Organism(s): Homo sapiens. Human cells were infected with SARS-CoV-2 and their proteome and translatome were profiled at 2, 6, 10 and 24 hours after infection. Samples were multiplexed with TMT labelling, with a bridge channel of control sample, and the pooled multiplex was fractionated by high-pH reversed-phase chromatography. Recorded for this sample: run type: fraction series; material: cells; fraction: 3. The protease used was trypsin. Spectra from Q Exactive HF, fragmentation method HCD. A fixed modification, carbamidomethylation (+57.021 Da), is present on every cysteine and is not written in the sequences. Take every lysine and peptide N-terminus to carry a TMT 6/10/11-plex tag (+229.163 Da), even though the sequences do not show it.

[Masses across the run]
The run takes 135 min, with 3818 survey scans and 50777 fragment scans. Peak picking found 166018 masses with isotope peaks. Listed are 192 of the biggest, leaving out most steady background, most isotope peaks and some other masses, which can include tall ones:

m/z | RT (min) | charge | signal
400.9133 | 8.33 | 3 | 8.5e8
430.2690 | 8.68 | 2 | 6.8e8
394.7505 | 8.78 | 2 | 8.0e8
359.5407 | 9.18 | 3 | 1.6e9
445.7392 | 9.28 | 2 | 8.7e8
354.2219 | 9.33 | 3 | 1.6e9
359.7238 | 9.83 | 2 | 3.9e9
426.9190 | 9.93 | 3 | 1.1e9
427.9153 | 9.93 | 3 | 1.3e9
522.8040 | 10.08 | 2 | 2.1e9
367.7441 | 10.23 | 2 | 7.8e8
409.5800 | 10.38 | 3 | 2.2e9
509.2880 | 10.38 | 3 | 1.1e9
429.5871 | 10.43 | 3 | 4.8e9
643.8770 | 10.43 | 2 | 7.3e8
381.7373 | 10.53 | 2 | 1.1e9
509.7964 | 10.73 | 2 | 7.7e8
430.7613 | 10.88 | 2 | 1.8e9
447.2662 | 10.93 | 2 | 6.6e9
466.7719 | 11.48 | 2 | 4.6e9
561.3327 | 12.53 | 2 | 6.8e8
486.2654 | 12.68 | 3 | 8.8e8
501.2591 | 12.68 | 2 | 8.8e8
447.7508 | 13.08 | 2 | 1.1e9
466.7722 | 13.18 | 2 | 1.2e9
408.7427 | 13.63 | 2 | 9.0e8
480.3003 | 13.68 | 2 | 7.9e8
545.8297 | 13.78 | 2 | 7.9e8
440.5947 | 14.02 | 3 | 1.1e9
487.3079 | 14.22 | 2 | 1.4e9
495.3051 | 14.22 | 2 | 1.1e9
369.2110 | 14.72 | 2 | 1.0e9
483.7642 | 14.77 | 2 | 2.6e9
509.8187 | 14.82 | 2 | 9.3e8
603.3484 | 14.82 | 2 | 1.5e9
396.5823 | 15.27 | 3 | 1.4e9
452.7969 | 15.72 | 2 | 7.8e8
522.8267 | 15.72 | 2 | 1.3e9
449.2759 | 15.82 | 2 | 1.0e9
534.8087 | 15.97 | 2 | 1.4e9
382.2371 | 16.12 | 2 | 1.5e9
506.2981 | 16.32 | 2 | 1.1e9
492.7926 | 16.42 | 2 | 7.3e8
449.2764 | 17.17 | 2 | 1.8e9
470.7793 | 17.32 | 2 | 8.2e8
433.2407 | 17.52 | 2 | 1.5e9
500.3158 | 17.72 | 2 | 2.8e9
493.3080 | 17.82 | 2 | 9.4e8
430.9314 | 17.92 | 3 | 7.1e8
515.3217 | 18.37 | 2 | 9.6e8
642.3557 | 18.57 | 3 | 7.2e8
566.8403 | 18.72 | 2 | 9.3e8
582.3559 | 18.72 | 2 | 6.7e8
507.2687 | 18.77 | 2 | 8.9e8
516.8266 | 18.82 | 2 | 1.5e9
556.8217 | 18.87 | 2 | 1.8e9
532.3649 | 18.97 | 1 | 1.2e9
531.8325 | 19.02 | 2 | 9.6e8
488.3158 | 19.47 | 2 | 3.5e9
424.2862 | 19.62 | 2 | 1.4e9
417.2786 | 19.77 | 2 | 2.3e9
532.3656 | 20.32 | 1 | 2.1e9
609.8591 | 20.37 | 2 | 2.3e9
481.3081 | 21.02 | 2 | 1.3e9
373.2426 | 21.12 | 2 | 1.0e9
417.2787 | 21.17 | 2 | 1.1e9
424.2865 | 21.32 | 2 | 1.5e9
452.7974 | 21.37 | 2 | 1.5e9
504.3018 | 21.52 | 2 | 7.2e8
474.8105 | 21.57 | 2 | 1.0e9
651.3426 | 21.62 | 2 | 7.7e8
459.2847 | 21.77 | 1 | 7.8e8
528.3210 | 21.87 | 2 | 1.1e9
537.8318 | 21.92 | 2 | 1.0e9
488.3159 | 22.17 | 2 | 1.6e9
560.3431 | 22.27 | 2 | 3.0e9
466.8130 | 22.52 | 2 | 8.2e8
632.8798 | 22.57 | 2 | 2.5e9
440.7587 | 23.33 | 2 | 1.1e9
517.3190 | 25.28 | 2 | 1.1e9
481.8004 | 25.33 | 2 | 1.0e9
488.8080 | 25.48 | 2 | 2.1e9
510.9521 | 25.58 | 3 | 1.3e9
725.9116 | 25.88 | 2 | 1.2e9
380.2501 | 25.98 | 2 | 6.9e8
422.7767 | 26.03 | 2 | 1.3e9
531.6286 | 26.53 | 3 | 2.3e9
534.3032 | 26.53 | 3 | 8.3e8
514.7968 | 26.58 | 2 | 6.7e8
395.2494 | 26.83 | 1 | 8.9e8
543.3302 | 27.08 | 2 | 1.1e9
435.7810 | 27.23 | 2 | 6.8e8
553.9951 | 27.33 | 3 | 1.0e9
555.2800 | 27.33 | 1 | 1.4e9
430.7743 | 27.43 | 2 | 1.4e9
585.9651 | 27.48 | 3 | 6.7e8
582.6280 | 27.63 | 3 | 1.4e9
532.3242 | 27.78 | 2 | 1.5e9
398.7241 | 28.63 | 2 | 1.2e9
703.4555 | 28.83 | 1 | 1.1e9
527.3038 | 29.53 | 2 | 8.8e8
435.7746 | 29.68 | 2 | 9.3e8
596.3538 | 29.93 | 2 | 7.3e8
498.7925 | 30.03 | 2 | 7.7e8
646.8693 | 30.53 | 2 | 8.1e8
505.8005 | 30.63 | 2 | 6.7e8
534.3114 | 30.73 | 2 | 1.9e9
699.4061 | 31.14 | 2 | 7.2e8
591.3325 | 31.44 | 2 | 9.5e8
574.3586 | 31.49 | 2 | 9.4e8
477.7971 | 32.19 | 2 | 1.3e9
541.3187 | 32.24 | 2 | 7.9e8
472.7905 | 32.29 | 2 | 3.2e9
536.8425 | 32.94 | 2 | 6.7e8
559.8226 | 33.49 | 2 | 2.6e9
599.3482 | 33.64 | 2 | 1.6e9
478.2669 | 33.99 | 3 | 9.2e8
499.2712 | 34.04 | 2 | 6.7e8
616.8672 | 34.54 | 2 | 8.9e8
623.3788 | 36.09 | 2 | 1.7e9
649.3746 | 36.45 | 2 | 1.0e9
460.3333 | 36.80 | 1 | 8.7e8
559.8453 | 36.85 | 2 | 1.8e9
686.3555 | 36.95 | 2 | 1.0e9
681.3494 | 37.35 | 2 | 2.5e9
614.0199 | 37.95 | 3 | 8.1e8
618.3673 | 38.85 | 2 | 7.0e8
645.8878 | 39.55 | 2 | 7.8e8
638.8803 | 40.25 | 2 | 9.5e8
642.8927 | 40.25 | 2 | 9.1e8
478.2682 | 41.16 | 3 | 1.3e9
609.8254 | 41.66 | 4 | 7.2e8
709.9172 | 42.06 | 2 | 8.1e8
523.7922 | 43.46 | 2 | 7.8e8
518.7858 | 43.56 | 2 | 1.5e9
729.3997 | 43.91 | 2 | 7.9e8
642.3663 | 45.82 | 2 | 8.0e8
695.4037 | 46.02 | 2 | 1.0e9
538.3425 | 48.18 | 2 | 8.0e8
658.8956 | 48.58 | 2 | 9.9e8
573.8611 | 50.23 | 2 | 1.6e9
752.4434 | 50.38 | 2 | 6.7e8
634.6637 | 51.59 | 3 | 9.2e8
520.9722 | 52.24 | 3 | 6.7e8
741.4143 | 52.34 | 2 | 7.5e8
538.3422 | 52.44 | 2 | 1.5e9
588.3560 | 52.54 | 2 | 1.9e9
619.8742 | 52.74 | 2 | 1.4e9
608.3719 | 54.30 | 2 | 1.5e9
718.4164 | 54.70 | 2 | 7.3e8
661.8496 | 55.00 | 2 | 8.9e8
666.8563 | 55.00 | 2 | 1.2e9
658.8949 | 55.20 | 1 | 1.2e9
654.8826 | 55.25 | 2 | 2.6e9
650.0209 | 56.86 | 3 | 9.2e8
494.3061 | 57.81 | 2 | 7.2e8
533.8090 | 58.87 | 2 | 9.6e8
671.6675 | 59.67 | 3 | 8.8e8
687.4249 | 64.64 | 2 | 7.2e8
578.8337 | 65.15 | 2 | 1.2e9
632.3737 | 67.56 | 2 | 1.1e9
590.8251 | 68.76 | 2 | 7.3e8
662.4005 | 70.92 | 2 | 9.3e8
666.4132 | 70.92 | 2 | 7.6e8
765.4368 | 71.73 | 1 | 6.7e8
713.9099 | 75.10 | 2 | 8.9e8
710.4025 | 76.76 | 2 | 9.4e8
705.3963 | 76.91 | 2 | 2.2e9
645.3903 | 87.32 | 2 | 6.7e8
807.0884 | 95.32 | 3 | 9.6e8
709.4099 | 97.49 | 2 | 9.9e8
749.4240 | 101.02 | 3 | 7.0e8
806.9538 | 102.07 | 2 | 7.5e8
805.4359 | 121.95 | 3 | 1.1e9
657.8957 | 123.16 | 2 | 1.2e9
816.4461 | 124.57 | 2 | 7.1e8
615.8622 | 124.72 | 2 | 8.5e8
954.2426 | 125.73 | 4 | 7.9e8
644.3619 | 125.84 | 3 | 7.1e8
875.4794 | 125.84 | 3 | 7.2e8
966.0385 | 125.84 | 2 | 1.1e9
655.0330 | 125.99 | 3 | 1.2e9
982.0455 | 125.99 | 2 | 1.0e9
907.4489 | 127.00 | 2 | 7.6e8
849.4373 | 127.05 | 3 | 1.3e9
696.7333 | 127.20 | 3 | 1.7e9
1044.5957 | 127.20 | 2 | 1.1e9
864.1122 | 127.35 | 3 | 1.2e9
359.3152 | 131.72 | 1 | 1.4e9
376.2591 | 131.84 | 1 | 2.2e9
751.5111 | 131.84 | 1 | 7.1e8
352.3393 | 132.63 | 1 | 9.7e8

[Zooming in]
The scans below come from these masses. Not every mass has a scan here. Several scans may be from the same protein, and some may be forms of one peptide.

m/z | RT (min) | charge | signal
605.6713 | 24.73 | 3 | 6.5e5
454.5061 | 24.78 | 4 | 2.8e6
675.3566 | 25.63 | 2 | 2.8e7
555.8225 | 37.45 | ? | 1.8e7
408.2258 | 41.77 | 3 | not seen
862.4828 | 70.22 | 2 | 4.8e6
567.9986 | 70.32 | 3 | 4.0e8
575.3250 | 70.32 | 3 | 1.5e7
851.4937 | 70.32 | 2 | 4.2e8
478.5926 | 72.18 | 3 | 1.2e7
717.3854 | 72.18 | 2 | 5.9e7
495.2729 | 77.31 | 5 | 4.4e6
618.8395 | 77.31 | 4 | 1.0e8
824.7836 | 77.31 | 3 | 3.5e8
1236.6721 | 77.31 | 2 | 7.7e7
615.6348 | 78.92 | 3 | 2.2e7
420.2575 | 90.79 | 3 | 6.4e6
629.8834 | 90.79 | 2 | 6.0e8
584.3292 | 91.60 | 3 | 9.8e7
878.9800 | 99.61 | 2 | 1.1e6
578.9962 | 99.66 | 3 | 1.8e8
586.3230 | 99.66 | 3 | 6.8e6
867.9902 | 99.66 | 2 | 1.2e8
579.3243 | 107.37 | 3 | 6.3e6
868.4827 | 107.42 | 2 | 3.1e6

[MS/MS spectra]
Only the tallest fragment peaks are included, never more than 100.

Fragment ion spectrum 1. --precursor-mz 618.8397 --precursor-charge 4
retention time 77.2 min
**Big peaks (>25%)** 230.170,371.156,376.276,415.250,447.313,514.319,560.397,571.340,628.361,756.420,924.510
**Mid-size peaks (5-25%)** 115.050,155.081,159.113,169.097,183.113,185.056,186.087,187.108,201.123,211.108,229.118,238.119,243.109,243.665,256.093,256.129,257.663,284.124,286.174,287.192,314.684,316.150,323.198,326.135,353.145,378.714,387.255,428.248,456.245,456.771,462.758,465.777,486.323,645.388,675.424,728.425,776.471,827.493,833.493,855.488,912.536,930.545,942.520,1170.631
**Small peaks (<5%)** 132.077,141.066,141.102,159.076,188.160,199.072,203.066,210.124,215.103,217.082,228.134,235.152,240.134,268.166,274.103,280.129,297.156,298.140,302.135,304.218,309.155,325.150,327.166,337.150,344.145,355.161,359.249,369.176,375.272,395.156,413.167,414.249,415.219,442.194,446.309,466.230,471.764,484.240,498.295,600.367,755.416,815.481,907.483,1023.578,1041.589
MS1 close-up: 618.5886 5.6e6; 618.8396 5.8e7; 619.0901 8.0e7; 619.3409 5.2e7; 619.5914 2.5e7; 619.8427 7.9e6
First choice: GQVGGQVSVEVDSAPGTDLAK
Estimated confidence: high, 99%
From: Keratin, type I cytoskeletal 19 (KRT19, P08727) (or a close relative)
Peaks accounted for: 376.276 is y1, 447.313 is y2, 560.397 is y3, 675.424 is y4, 776.471 is y5, 833.493 is y6, 930.545 is y7, 465.777 is y7^2+, 287.192 is b1, 415.250 is b2, 514.319 is b3, 571.340 is b4, 628.361 is b5, 756.420 is b6, 855.488 is b7, 942.520 is b8, 1041.589 is b9, 1170.631 is b10, 359.249 is y1-17, 815.481 is y6-18, 912.536 is y7-18, 456.771 is y7-18^2+, 924.510 is b8-18, 1023.578 is b9-18, 387.255 is a2, 486.323 is a3, 600.367 is a5, 728.425 is a6, 827.493 is a7, 115.050 is GG internal, 141.066 is SA-18 internal, 141.102 is AP-28 internal, 155.081 is PG internal, 159.076 is SA internal, 159.113 is VS-28 internal, 169.097 is AP internal, 185.056 is DS-18 internal, 186.087 is GQ internal, 187.108 is VS internal, 199.072 is TD-18 internal, 201.123 is VE-28 internal, 203.066 is DS internal, 211.108 is VE-18 internal, 215.103 is VD internal, 217.082 is TD internal, 228.134 is QV internal, 229.118 is VE internal, 238.119 is SAP-18 internal, 243.109 is GGQ internal, 256.093 is DSA-18 internal, 256.129 is SAP internal, 268.166 is VSV-18 internal, 274.103 is DSA internal, 284.124 is VDS-18 internal, 286.174 is VSV internal, 298.140 is SVE-18 internal, 302.135 is VDS internal, 316.150 is SVE internal, 326.135 is EVD-18 internal, 327.166 is APGT internal, 344.145 is EVD internal, 371.156 is DSAP internal, 415.219 is VSVE internal, 484.240 is PGTDL internal, 230.170 is whole tag

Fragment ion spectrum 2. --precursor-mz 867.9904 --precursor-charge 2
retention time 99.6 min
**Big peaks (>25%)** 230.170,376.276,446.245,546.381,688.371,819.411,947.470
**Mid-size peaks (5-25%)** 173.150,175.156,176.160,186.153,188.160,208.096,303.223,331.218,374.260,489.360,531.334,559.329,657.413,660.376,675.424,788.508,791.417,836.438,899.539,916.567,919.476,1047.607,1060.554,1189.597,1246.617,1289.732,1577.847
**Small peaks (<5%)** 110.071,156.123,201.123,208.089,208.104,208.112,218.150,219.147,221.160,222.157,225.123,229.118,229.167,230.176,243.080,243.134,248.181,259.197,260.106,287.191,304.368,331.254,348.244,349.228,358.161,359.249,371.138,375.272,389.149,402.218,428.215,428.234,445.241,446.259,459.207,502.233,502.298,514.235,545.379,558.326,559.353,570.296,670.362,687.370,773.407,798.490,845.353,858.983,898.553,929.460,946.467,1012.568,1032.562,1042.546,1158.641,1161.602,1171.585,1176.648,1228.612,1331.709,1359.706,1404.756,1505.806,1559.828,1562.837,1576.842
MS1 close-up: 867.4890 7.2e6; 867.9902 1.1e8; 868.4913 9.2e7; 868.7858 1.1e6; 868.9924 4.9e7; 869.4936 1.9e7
First choice: TDLEMQIEGLK
Estimated confidence: high, 99%
From: Keratin, type I cytoskeletal 19 (KRT19, P08727) (or a close relative)
Peaks accounted for: 376.276 is y1, 489.360 is y2, 546.381 is y3, 675.424 is y4, 788.508 is y5, 916.567 is y6, 1047.607 is y7, 1176.648 is y8, 1289.732 is y9, 1404.756 is y10, 331.218 is b1, 446.245 is b2, 559.329 is b3, 688.371 is b4, 819.411 is b5, 947.470 is b6, 1060.554 is b7, 1189.597 is b8, 1246.617 is b9, 1359.706 is b10, 359.249 is y1-17, 657.413 is y4-18, 898.553 is y6-18, 899.539 is y6-17, 1158.641 is y8-18, 428.234 is b2-18, 670.362 is b4-18, 929.460 is b6-18, 1042.546 is b7-18, 1171.585 is b8-18, 1228.612 is b9-18, 303.223 is a1, 531.334 is a3, 660.376 is a4, 791.417 is a5, 919.476 is a6, 1032.562 is a7, 1161.602 is a8, 1331.709 is a10, 858.983 is precursor-18^2+, 201.123 is DL-28 internal, 225.123 is LE-18 internal, 229.118 is DL internal, 243.134 is LE internal, 260.106 is MQ internal, 358.161 is DLE internal, 371.138 is EMQ-18 internal, 389.149 is EMQ internal, 428.215 is QIEG internal, 502.233 is LEMQ internal, 230.170 is whole tag

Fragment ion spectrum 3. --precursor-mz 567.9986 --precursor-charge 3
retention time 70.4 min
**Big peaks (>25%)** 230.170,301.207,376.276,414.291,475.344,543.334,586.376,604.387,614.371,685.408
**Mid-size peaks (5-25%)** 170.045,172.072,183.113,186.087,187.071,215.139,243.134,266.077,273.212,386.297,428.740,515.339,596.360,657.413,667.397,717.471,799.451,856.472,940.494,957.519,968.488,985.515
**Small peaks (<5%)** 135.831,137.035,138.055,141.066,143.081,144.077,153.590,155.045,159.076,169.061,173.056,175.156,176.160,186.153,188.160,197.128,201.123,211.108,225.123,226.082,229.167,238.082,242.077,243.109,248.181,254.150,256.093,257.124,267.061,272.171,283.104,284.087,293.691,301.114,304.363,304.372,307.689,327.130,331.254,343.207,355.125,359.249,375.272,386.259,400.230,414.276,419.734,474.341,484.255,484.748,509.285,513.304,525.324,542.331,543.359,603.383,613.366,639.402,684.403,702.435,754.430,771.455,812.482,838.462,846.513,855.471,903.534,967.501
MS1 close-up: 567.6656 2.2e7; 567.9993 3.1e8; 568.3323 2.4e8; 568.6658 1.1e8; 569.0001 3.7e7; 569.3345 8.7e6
First choice: ALEAANGELEVK
Estimated confidence: high, 99%
From: Keratin, type I cytoskeletal 19 (KRT19, P08727) (or a close relative)
Peaks accounted for: 376.276 is y1, 475.344 is y2, 604.387 is y3, 717.471 is y4, 846.513 is y5, 903.534 is y6, 301.207 is b1, 414.291 is b2, 543.334 is b3, 614.371 is b4, 685.408 is b5, 799.451 is b6, 856.472 is b7, 985.515 is b8, 359.249 is y1-17, 586.376 is y3-18, 293.691 is y3-18^2+, 525.324 is b3-18, 596.360 is b4-18, 667.397 is b5-18, 838.462 is b7-18, 967.501 is b8-18, 968.488 is b8-17, 273.212 is a1, 386.297 is a2, 515.339 is a3, 657.413 is a5, 771.455 is a6, 957.519 is a8, 143.081 is AA internal, 144.077 is NG-28 internal, 159.076 is GE-28 internal, 169.061 is GE-18 internal, 172.072 is NG internal, 186.087 is AN internal, 187.071 is GE internal, 215.139 is LE-28 internal, 225.123 is LE-18 internal, 243.109 is ANG internal, 243.134 is LE internal, 257.124 is AAN internal, 283.104 is NGE-18 internal, 301.114 is NGE internal, 230.170 is whole tag

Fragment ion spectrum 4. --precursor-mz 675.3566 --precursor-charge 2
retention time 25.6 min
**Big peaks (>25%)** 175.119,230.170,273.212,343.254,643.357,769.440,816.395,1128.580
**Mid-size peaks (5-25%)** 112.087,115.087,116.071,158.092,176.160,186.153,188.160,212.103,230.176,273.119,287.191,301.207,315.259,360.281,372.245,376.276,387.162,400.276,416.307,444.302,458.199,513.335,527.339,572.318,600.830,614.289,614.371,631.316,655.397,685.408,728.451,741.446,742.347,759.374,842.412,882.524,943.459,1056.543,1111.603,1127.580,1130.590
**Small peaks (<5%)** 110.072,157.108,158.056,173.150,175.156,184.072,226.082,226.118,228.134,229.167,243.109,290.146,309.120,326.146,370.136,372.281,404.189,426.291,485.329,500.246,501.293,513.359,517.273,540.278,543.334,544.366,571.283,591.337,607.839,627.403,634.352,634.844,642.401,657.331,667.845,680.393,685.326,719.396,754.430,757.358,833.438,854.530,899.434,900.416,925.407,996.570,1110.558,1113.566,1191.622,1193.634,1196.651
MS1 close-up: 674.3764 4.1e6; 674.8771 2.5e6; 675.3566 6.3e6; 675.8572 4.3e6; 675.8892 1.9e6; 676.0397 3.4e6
First choice: LTM[+15.9949]QNLNDR
Estimated confidence: medium, 65%
Other contenders: ITM[+15.9949]QNLNDR, very low, 35%
From: Keratin, type I cytoskeletal 19 (KRT19, P08727) (or a close relative)
Fragments explained for the leading candidate: 175.119 is y1, 290.146 is y2, 404.189 is y3, 517.273 is y4, 631.316 is y5, 759.374 is y6, 343.254 is b1, 444.302 is b2, 591.337 is b3, 719.396 is b4, 833.438 is b5, 157.108 is y1-18, 158.092 is y1-17, 273.119 is y2-17, 387.162 is y3-17, 500.246 is y4-17, 614.289 is y5-17, 742.347 is y6-17, 842.412 is y7-64, 943.459 is y8-64, 426.291 is b2-18, 527.339 is b3-64, 655.397 is b4-64, 769.440 is b5-64, 882.524 is b6-64, 996.570 is b7-64, 315.259 is a1, 416.307 is a2, 643.357 is precursor-64^2+, 112.087 is immonium R-17, 230.170 is whole tag

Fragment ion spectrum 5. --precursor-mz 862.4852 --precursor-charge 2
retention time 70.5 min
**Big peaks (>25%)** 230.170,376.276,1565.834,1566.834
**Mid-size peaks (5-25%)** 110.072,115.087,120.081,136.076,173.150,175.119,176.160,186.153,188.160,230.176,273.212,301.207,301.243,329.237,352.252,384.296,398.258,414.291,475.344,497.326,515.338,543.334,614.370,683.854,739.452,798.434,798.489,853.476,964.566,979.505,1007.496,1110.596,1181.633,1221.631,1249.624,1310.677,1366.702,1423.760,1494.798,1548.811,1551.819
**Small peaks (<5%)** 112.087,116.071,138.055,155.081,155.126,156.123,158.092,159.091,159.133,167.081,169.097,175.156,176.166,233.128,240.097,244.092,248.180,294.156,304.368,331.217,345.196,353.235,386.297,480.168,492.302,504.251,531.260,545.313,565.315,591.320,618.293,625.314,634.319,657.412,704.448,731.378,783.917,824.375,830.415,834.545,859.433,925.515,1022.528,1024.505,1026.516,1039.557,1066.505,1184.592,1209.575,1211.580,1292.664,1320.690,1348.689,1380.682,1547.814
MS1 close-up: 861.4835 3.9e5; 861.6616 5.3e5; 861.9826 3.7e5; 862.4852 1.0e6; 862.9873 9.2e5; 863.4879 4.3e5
Relative to scan 3, this peptide measures about 21.98 Da heavier. The peaks in common include scan 3's b1, b2, b3, b4, y1 and y2. Shifted by that mass: that scan's y4 to 739.452, y6 to 925.515.
First choice: ALEAANGELEVK plus a sodium ion in place of a proton (+21.982 Da), site not determined
Estimated confidence: fairly high, 90%
From: Keratin, type I cytoskeletal 19 (KRT19, P08727) (or a close relative)
Peaks accounted for: 376.276 is y1, 475.344 is y2, 739.452 is y4, 925.515 is y6, 1039.557 is y7, 1110.596 is y8, 1181.633 is y9, 591.320 is y9^2+, 1310.677 is y10, 1423.760 is y11, 301.207 is b1, 414.291 is b2, 543.334 is b3, 614.370 is b4, 1249.624 is b10, 1348.689 is b11, 1022.528 is y7-17, 1292.664 is y10-18, 273.212 is a1, 386.297 is a2, 515.338 is a3, 1221.631 is a10, 1320.690 is a11, 853.476 is precursor-18^2+, 230.170 is whole tag

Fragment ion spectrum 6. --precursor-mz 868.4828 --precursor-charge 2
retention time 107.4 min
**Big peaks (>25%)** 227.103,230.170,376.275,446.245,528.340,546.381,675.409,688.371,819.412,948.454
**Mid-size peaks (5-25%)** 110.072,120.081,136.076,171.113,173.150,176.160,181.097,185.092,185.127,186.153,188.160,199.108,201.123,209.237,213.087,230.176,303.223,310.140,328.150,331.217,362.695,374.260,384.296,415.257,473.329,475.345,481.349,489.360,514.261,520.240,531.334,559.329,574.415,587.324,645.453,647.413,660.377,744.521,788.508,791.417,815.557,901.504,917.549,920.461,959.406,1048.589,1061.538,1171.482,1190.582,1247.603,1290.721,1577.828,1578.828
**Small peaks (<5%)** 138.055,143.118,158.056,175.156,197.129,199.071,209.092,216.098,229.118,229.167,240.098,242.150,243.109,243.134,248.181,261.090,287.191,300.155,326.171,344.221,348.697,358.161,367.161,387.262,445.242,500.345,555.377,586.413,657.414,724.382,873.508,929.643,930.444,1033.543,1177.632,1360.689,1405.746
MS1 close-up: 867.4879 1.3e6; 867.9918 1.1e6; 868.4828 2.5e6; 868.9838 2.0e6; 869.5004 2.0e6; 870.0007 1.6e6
Relative to scan 2, this peptide measures about 0.98 Da heavier. The peaks in common include scan 2's b2, b3, b4, b5, y1, y2, y3 and y5. Shifted by that mass: scan 2's b6 to 948.454, b7 to 1061.538, b8 to 1190.582, b9 to 1247.603, b10 to 1360.689.
First choice: TDLEMQ[+0.9840]IEGLK
Estimated confidence: high, 99%
From: Keratin, type I cytoskeletal 19 (KRT19, P08727) (or a close relative)
Peaks accounted for: 376.275 is y1, 489.360 is y2, 546.381 is y3, 788.508 is y5, 917.549 is y6, 1048.589 is y7, 1177.632 is y8, 1290.721 is y9, 1405.746 is y10, 331.217 is b1, 446.245 is b2, 559.329 is b3, 688.371 is b4, 819.412 is b5, 948.454 is b6, 1061.538 is b7, 1190.582 is b8, 1247.603 is b9, 1360.689 is b10, 657.414 is y4-18, 930.444 is b6-18, 303.223 is a1, 531.334 is a3, 660.377 is a4, 791.417 is a5, 920.461 is a6, 1033.543 is a7, 300.155 is IEG internal, 358.161 is DLE internal, 230.170 is whole tag

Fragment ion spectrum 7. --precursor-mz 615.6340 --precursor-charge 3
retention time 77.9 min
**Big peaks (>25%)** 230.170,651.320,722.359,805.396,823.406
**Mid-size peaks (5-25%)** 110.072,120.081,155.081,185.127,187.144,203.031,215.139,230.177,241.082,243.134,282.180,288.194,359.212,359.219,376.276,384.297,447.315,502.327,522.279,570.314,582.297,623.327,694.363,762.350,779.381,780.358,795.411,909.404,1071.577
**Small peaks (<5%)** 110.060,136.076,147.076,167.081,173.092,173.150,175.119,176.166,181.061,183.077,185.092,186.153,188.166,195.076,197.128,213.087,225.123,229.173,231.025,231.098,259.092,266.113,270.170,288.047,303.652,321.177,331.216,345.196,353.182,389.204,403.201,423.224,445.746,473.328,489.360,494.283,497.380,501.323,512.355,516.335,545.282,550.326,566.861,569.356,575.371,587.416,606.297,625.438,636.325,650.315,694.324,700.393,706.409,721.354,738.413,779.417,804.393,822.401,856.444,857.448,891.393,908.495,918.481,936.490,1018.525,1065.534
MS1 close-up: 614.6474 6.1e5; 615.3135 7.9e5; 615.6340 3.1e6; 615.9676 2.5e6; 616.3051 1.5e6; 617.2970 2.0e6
First choice: no peptide assigned

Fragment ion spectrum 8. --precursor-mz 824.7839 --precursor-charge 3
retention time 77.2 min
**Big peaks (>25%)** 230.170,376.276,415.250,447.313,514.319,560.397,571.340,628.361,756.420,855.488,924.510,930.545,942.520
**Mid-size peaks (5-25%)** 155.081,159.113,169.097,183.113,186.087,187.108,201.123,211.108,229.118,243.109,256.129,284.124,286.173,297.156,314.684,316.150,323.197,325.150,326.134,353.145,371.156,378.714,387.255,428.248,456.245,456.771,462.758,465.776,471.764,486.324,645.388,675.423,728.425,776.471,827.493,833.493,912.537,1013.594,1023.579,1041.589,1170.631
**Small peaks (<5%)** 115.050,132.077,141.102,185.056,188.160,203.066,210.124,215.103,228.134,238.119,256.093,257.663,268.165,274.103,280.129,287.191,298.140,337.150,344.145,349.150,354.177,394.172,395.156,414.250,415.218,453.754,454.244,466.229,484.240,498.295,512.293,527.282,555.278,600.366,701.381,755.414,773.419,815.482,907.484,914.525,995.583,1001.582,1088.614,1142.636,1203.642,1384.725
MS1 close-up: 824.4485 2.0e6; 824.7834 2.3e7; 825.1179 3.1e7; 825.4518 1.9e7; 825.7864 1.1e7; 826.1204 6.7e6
The same neutral mass as scan 1, in a different charge state and at about the same time. The peaks in common include scan 1's y1, y2, y3, y4, y5, y6, y7 and y7^2+.
First choice: GQVGGQVSVEVDSAPGTDLAK
Estimated confidence: high, 99%
From: Keratin, type I cytoskeletal 19 (KRT19, P08727) (or a close relative)
Peaks accounted for: 376.276 is y1, 447.313 is y2, 560.397 is y3, 675.423 is y4, 776.471 is y5, 833.493 is y6, 930.545 is y7, 465.776 is y7^2+, 1001.582 is y8, 1088.614 is y9, 1203.642 is y10, 287.191 is b1, 415.250 is b2, 514.319 is b3, 571.340 is b4, 628.361 is b5, 756.420 is b6, 855.488 is b7, 942.520 is b8, 1041.589 is b9, 1170.631 is b10, 1384.725 is b12, 815.482 is y6-18, 912.537 is y7-18, 456.771 is y7-18^2+, 924.510 is b8-18, 1023.579 is b9-18, 387.255 is a2, 486.324 is a3, 600.366 is a5, 728.425 is a6, 827.493 is a7, 914.525 is a8, 1013.594 is a9, 1142.636 is a10, 115.050 is GG internal, 141.102 is AP-28 internal, 155.081 is PG internal, 159.113 is VS-28 internal, 169.097 is AP internal, 185.056 is DS-18 internal, 186.087 is GQ internal, 187.108 is VS internal, 201.123 is VE-28 internal, 203.066 is DS internal, 211.108 is VE-18 internal, 215.103 is VD internal, 228.134 is QV internal, 229.118 is VE internal, 238.119 is SAP-18 internal, 243.109 is GGQ internal, 256.093 is DSA-18 internal, 256.129 is SAP internal, 268.165 is VSV-18 internal, 274.103 is DSA internal, 286.173 is VSV internal, 298.140 is SVE-18 internal, 316.150 is SVE internal, 326.134 is EVD-18 internal, 344.145 is EVD internal, 371.156 is DSAP internal, 415.218 is VSVE internal, 484.240 is PGTDL internal, 555.278 is PGTDLA internal, 230.170 is whole tag

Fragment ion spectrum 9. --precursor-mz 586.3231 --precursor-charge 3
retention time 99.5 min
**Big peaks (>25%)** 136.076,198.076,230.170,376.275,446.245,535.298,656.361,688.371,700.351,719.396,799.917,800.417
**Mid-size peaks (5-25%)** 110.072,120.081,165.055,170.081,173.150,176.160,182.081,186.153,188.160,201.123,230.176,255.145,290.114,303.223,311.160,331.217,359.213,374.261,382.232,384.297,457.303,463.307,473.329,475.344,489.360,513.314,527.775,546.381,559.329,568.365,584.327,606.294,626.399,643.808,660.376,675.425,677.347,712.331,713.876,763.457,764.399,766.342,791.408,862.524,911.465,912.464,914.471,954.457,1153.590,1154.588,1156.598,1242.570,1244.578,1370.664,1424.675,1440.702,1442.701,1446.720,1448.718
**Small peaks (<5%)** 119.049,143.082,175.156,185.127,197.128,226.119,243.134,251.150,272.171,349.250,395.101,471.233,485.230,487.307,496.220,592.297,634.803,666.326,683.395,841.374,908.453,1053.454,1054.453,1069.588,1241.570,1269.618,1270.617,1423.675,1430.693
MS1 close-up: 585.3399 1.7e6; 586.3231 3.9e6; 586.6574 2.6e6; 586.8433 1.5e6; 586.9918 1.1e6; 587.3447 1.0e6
Against scan 2, the neutral mass is about 21.98 Da heavier. Shared peaks include scan 2's b1, b2, b3, b4, y1, y2 and y3. Shifted by that mass: that scan's y7 to 1069.588.
First choice: TDLEMQIEGLK with a sodium ion in place of a proton (+21.982 Da); the site is not settled
Estimated confidence: fairly high, 90%
From: Keratin, type I cytoskeletal 19 (KRT19, P08727) (or a close relative)
Peaks accounted for: 376.275 is y1, 489.360 is y2, 546.381 is y3, 1069.588 is y7, 535.298 is y7^2+, 656.361 is y9^2+, 713.876 is y10^2+, 331.217 is b1, 446.245 is b2, 559.329 is b3, 688.371 is b4, 303.223 is a1, 660.376 is a4, 230.170 is whole tag

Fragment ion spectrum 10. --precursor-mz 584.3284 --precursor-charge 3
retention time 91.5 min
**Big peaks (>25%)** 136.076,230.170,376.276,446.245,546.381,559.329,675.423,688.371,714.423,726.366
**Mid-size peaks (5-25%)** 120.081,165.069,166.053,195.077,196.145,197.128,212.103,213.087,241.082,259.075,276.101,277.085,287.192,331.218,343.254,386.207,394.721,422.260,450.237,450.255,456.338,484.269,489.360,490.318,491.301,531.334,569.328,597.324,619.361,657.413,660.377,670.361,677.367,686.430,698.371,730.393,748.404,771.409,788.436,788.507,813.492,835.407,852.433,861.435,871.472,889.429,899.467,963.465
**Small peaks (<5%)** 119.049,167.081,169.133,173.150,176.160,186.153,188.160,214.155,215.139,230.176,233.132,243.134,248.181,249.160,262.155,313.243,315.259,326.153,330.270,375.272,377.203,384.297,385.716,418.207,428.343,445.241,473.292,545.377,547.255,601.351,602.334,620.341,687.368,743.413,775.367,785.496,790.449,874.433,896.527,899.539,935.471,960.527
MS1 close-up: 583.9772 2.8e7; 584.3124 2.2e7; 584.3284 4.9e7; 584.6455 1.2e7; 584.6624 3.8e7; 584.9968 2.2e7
Compared with scan 2, this peptide measures about 16.00 Da heavier. Recurring here: scan 2's b2, b3, b4, y1, y2, y3, y4 and y5. Moved by the same mass: that scan's b5 to 835.407, b6 to 963.465.
First choice: TDLEM[+15.9949]QIEGLK
Estimated confidence: high, 99%
From: Keratin, type I cytoskeletal 19 (KRT19, P08727) (or a close relative)
Peaks accounted for: 376.276 is y1, 489.360 is y2, 546.381 is y3, 675.423 is y4, 788.507 is y5, 331.218 is b1, 446.245 is b2, 559.329 is b3, 688.371 is b4, 835.407 is b5, 963.465 is b6, 657.413 is y4-18, 899.539 is y6-17, 670.361 is b4-18, 771.409 is b5-64, 899.467 is b6-64, 531.334 is a3, 660.377 is a4, 935.471 is a6, 230.170 is whole tag
Another precursor seems to contribute: GYFEYIEENK, charge 3, m/z 583.98; its peaks: 450.255 is b2, 490.318 is y2, 597.324 is b3, 619.361 is y3, 726.366 is b4, 748.404 is y4, 889.429 is b5

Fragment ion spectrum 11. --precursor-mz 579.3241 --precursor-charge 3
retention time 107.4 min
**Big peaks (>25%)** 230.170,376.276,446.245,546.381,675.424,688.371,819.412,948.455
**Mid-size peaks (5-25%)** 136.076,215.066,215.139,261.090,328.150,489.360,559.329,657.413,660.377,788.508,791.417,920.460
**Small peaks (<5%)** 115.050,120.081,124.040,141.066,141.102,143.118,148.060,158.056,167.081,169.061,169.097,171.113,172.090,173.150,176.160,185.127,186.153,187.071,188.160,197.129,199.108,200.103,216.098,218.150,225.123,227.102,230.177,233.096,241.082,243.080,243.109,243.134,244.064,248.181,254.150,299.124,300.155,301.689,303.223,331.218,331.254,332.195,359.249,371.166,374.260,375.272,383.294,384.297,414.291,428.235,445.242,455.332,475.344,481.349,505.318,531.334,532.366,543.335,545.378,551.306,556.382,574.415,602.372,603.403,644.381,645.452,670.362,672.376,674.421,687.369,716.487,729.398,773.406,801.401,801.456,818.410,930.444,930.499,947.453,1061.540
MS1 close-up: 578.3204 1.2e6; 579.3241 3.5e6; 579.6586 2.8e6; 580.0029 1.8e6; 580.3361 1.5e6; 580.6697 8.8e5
The same neutral mass as scan 6, at another charge and at about the same time. Shared peaks include scan 6's b4, b5, b6, b7, y1, y2, y3 and y5.
First choice: TDLEMQ[+0.9840]IEGLK
Estimated confidence: high, 99%
From: Keratin, type I cytoskeletal 19 (KRT19, P08727) (or a close relative)
Peaks accounted for: 376.276 is y1, 489.360 is y2, 546.381 is y3, 675.424 is y4, 788.508 is y5, 331.218 is b1, 446.245 is b2, 559.329 is b3, 688.371 is b4, 819.412 is b5, 948.455 is b6, 1061.540 is b7, 359.249 is y1-17, 657.413 is y4-18, 428.235 is b2-18, 670.362 is b4-18, 801.401 is b5-18, 930.444 is b6-18, 303.223 is a1, 531.334 is a3, 660.377 is a4, 791.417 is a5, 920.460 is a6, 143.118 is GL-28 internal, 169.061 is EG-18 internal, 171.113 is GL internal, 187.071 is EG internal, 215.139 is LE-28 internal, 225.123 is LE-18 internal, 233.096 is EM-28 internal, 243.080 is EM-18 internal, 243.134 is LE internal, 261.090 is EM internal, 300.155 is IEG internal, 230.170 is whole tag

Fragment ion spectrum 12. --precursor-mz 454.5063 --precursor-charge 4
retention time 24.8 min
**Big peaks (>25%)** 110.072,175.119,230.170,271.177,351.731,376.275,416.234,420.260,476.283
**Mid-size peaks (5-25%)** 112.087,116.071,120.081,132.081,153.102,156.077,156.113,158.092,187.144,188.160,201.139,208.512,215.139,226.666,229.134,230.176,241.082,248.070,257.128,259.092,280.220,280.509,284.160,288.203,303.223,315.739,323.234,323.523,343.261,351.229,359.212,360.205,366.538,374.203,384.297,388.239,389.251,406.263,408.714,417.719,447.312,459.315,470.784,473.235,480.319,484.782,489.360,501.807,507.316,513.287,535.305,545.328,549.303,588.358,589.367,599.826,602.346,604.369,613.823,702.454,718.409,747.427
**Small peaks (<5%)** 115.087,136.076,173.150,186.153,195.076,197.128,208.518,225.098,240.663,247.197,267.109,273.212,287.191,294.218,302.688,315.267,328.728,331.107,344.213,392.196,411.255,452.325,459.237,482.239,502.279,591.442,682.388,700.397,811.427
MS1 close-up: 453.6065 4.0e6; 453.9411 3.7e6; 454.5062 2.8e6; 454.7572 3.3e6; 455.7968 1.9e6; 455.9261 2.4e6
First choice: KN[+0.9840]HEEEISTLR
Estimated confidence: high, 99%
From: Keratin, type I cytoskeletal 19 (KRT19, P08727) (or a close relative)
Peaks accounted for: 175.119 is y1, 288.203 is y2, 389.251 is y3, 476.283 is y4, 589.367 is y5, 718.409 is y6, 294.218 is b1^2+, 702.454 is b2, 351.731 is b2^2+, 420.260 is b3^2+, 280.509 is b3^3+, 484.782 is b4^2+, 323.523 is b4^3+, 549.303 is b5^2+, 366.538 is b5^3+, 613.823 is b6^2+, 158.092 is y1-17, 271.177 is y2-17, 700.397 is y6-18, 411.255 is b3-18^2+, 187.144 is TL-28 internal, 197.128 is TL-18 internal, 215.139 is TL internal, 241.082 is EE-18 internal, 259.092 is EE internal, 267.109 is HE internal, 110.072 is immonium H, 112.087 is immonium R-17, 230.170 is whole tag

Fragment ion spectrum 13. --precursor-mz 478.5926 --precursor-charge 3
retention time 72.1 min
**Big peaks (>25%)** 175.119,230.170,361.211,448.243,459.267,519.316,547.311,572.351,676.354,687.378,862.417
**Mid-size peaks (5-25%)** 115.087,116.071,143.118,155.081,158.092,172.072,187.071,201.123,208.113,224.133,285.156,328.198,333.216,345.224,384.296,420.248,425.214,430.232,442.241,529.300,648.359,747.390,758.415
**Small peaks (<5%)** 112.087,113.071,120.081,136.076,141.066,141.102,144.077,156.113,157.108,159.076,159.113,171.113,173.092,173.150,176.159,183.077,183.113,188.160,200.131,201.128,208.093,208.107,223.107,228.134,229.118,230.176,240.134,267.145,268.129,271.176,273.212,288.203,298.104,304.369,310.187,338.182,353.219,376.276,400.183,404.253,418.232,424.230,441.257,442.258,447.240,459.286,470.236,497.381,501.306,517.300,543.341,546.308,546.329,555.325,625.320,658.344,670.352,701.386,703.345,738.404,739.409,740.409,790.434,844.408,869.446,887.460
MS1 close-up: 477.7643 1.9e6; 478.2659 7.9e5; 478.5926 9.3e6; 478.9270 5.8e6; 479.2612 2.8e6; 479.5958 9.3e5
First choice: MSVEADINGLR
Estimated confidence: high, 99%
From: Keratin, type I cytoskeletal 19 (KRT19, P08727) (or a close relative)
Peaks accounted for: 175.119 is y1, 288.203 is y2, 345.224 is y3, 459.267 is y4, 572.351 is y5, 687.378 is y6, 758.415 is y7, 887.460 is y8, 361.211 is b1, 448.243 is b2, 547.311 is b3, 676.354 is b4, 747.390 is b5, 862.417 is b6, 157.108 is y1-18, 158.092 is y1-17, 271.176 is y2-17, 328.198 is y3-17, 441.257 is y4-18, 442.241 is y4-17, 555.325 is y5-17, 670.352 is y6-17, 740.409 is y7-18, 869.446 is y8-18, 430.232 is b2-18, 529.300 is b3-18, 658.344 is b4-18, 844.408 is b6-18, 333.216 is a1, 420.248 is a2, 519.316 is a3, 648.359 is a4, 143.118 is GL-28 internal, 144.077 is NG-28 internal, 159.076 is AD-28 internal, 171.113 is GL internal, 172.072 is NG internal, 187.071 is AD internal, 201.123 is VE-28 internal, 228.134 is IN internal, 229.118 is VE internal, 285.156 is ING internal, 400.183 is DING internal, 112.087 is immonium R-17, 230.170 is whole tag

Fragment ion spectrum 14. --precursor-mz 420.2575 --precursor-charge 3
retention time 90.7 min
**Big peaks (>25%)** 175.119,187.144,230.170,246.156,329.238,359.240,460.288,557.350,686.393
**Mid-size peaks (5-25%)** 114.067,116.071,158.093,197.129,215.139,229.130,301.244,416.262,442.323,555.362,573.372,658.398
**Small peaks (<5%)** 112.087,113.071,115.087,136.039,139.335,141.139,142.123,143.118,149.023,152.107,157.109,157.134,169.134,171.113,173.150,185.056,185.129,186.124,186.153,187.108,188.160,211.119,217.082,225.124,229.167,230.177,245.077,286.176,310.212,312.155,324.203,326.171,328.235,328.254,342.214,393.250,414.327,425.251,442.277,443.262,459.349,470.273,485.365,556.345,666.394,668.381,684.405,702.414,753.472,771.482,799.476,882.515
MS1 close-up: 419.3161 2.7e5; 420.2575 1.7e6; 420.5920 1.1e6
First choice: VLDELTLAR
Estimated confidence: high, 99%
From: Keratin, type I cytoskeletal 19 (KRT19, P08727) (or a close relative)
Peaks accounted for: 175.119 is y1, 246.156 is y2, 359.240 is y3, 460.288 is y4, 573.372 is y5, 702.414 is y6, 329.238 is b1, 442.323 is b2, 557.350 is b3, 686.393 is b4, 799.476 is b5, 157.109 is y1-18, 158.093 is y1-17, 229.130 is y2-17, 342.214 is y3-17, 442.277 is y4-18, 443.262 is y4-17, 555.362 is y5-18, 556.345 is y5-17, 684.405 is y6-18, 668.381 is b4-18, 882.515 is b6-18, 301.244 is a1, 414.327 is a2, 658.398 is a4, 771.482 is a5, 157.134 is LA-28 internal, 185.129 is LA internal, 187.144 is LT-28 internal, 197.129 is LT-18 internal, 215.139 is LT internal, 217.082 is DE-28 internal, 245.077 is DE internal, 286.176 is TLA internal, 112.087 is immonium R-17, 230.170 is whole tag

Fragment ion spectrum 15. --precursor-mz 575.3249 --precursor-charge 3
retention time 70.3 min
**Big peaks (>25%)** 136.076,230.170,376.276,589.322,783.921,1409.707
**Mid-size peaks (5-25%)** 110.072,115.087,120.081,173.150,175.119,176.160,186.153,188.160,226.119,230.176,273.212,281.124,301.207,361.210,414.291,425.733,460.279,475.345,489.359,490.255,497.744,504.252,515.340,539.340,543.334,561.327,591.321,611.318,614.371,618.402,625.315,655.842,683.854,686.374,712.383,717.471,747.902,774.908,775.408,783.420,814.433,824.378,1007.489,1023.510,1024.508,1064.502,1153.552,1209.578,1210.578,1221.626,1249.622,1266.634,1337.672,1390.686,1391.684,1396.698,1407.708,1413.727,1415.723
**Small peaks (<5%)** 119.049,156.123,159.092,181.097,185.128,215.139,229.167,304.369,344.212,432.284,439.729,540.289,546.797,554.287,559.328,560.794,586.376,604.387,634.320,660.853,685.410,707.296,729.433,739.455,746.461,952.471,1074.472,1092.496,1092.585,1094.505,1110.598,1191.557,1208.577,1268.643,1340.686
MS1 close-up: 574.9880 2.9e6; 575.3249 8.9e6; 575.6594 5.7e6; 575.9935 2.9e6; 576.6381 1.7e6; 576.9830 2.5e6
The same neutral mass as scan 5, in a different charge state and at about the same time. A modification may sit on another residue here, which would move the fragments between the two sites. The peaks in common include that scan's b2, b3, b4, b10, y1, y2, y8 and y9^2+.
First choice: ALEAANGELEVK with a sodium ion in place of a proton (+21.982 Da) (unlocalised)
Estimated confidence: fairly high, 90%
From: Keratin, type I cytoskeletal 19 (KRT19, P08727) (or a close relative)
Peaks accounted for: 376.276 is y1, 475.345 is y2, 604.387 is y3, 717.471 is y4, 1110.598 is y8, 591.321 is y9^2+, 655.842 is y10^2+, 712.383 is y11^2+, 301.207 is b1, 414.291 is b2, 543.334 is b3, 614.371 is b4, 685.410 is b5, 1007.489 is b8, 1249.622 is b10, 586.376 is y3-18, 1092.585 is y8-18, 546.797 is y8-18^2+, 273.212 is a1, 515.340 is a3, 1221.626 is a10, 230.170 is whole tag

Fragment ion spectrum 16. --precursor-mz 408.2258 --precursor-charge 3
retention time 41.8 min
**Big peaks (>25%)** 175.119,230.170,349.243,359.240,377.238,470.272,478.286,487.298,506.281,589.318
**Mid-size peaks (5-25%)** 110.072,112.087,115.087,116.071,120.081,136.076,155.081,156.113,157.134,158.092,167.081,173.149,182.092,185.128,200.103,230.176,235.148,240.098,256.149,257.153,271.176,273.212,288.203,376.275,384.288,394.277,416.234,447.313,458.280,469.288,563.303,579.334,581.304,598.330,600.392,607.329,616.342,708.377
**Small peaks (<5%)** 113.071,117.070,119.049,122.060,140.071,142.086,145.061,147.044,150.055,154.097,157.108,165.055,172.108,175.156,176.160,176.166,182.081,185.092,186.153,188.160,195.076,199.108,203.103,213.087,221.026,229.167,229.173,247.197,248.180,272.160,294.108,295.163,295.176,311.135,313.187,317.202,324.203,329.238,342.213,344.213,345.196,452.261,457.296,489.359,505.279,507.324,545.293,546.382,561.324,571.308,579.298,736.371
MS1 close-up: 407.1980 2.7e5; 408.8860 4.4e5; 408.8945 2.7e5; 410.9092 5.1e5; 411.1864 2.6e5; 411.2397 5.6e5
First choice: FETEQALR
Estimated confidence: high, 99%
From: Keratin, type I cytoskeletal 19 (KRT19, P08727) (or a close relative)
Peaks accounted for: 175.119 is y1, 288.203 is y2, 359.240 is y3, 487.298 is y4, 616.342 is y5, 377.238 is b1, 506.281 is b2, 607.329 is b3, 736.371 is b4, 157.108 is y1-18, 158.092 is y1-17, 271.176 is y2-17, 342.213 is y3-17, 469.288 is y4-18, 470.272 is y4-17, 598.330 is y5-18, 589.318 is b3-18, 349.243 is a1, 478.286 is a2, 579.334 is a3, 708.377 is a4, 157.134 is AL-28 internal, 172.108 is QA-28 internal, 185.128 is AL internal, 200.103 is QA internal, 313.187 is QAL internal, 112.087 is immonium R-17, 120.081 is immonium F, 230.170 is whole tag

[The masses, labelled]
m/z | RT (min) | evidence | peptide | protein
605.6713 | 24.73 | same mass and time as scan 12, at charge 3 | KN[+0.9840]HEEEISTLR | KRT19 (or a close relative)
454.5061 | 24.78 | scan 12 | KN[+0.9840]HEEEISTLR | KRT19 (or a close relative)
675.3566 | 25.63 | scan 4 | LTM[+15.9949]QNLNDR (I or L uncertain) | KRT19 (or a close relative)
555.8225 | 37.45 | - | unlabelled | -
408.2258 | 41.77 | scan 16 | FETEQALR | KRT19 (or a close relative)
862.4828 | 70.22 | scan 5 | ALEAANGELEVK with a sodium ion in place of a proton (+21.982 Da); the site is not settled | KRT19 (or a close relative)
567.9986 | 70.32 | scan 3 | ALEAANGELEVK | KRT19 (or a close relative)
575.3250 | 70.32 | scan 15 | ALEAANGELEVK, carrying a sodium ion in place of a proton (+21.982 Da) at an undetermined site | KRT19 (or a close relative)
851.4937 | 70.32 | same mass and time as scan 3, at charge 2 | ALEAANGELEVK | KRT19 (or a close relative)
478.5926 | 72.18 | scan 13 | MSVEADINGLR | KRT19 (or a close relative)
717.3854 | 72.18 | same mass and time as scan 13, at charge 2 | MSVEADINGLR | KRT19 (or a close relative)
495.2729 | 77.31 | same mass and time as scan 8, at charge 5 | GQVGGQVSVEVDSAPGTDLAK | KRT19 (or a close relative)
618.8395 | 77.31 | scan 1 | GQVGGQVSVEVDSAPGTDLAK | KRT19 (or a close relative)
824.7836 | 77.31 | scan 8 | GQVGGQVSVEVDSAPGTDLAK | KRT19 (or a close relative)
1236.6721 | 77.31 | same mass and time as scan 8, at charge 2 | GQVGGQVSVEVDSAPGTDLAK | KRT19 (or a close relative)
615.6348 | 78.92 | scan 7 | unlabelled | -
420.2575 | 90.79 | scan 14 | VLDELTLAR | KRT19 (or a close relative)
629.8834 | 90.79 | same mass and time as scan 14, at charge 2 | VLDELTLAR | KRT19 (or a close relative)
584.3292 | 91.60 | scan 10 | TDLEM[+15.9949]QIEGLK | KRT19 (or a close relative)
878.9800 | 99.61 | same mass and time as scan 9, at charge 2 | TDLEMQIEGLK with a sodium ion in place of a proton (+21.982 Da); the site is not settled | KRT19 (or a close relative)
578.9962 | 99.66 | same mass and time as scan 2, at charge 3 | TDLEMQIEGLK | KRT19 (or a close relative)
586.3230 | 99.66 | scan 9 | TDLEMQIEGLK + a sodium ion in place of a proton (+21.982 Da) (site open) | KRT19 (or a close relative)
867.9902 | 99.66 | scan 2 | TDLEMQIEGLK | KRT19 (or a close relative)
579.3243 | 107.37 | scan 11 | TDLEMQ[+0.9840]IEGLK | KRT19 (or a close relative)
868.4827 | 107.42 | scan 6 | TDLEMQ[+0.9840]IEGLK | KRT19 (or a close relative)

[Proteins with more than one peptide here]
- Scans 1, 2, 3, 4, 5, 6, 8, 9, 10, 11, 12, 13, 14, 15 and 16: 8 peptides of Keratin, type I cytoskeletal 19 (KRT19, P08727). These scans cover residues 82-90, 100-111, 169-187, 189-208 and 216-247 of its 400 residues. 5 of the peptides could also come from a close relative.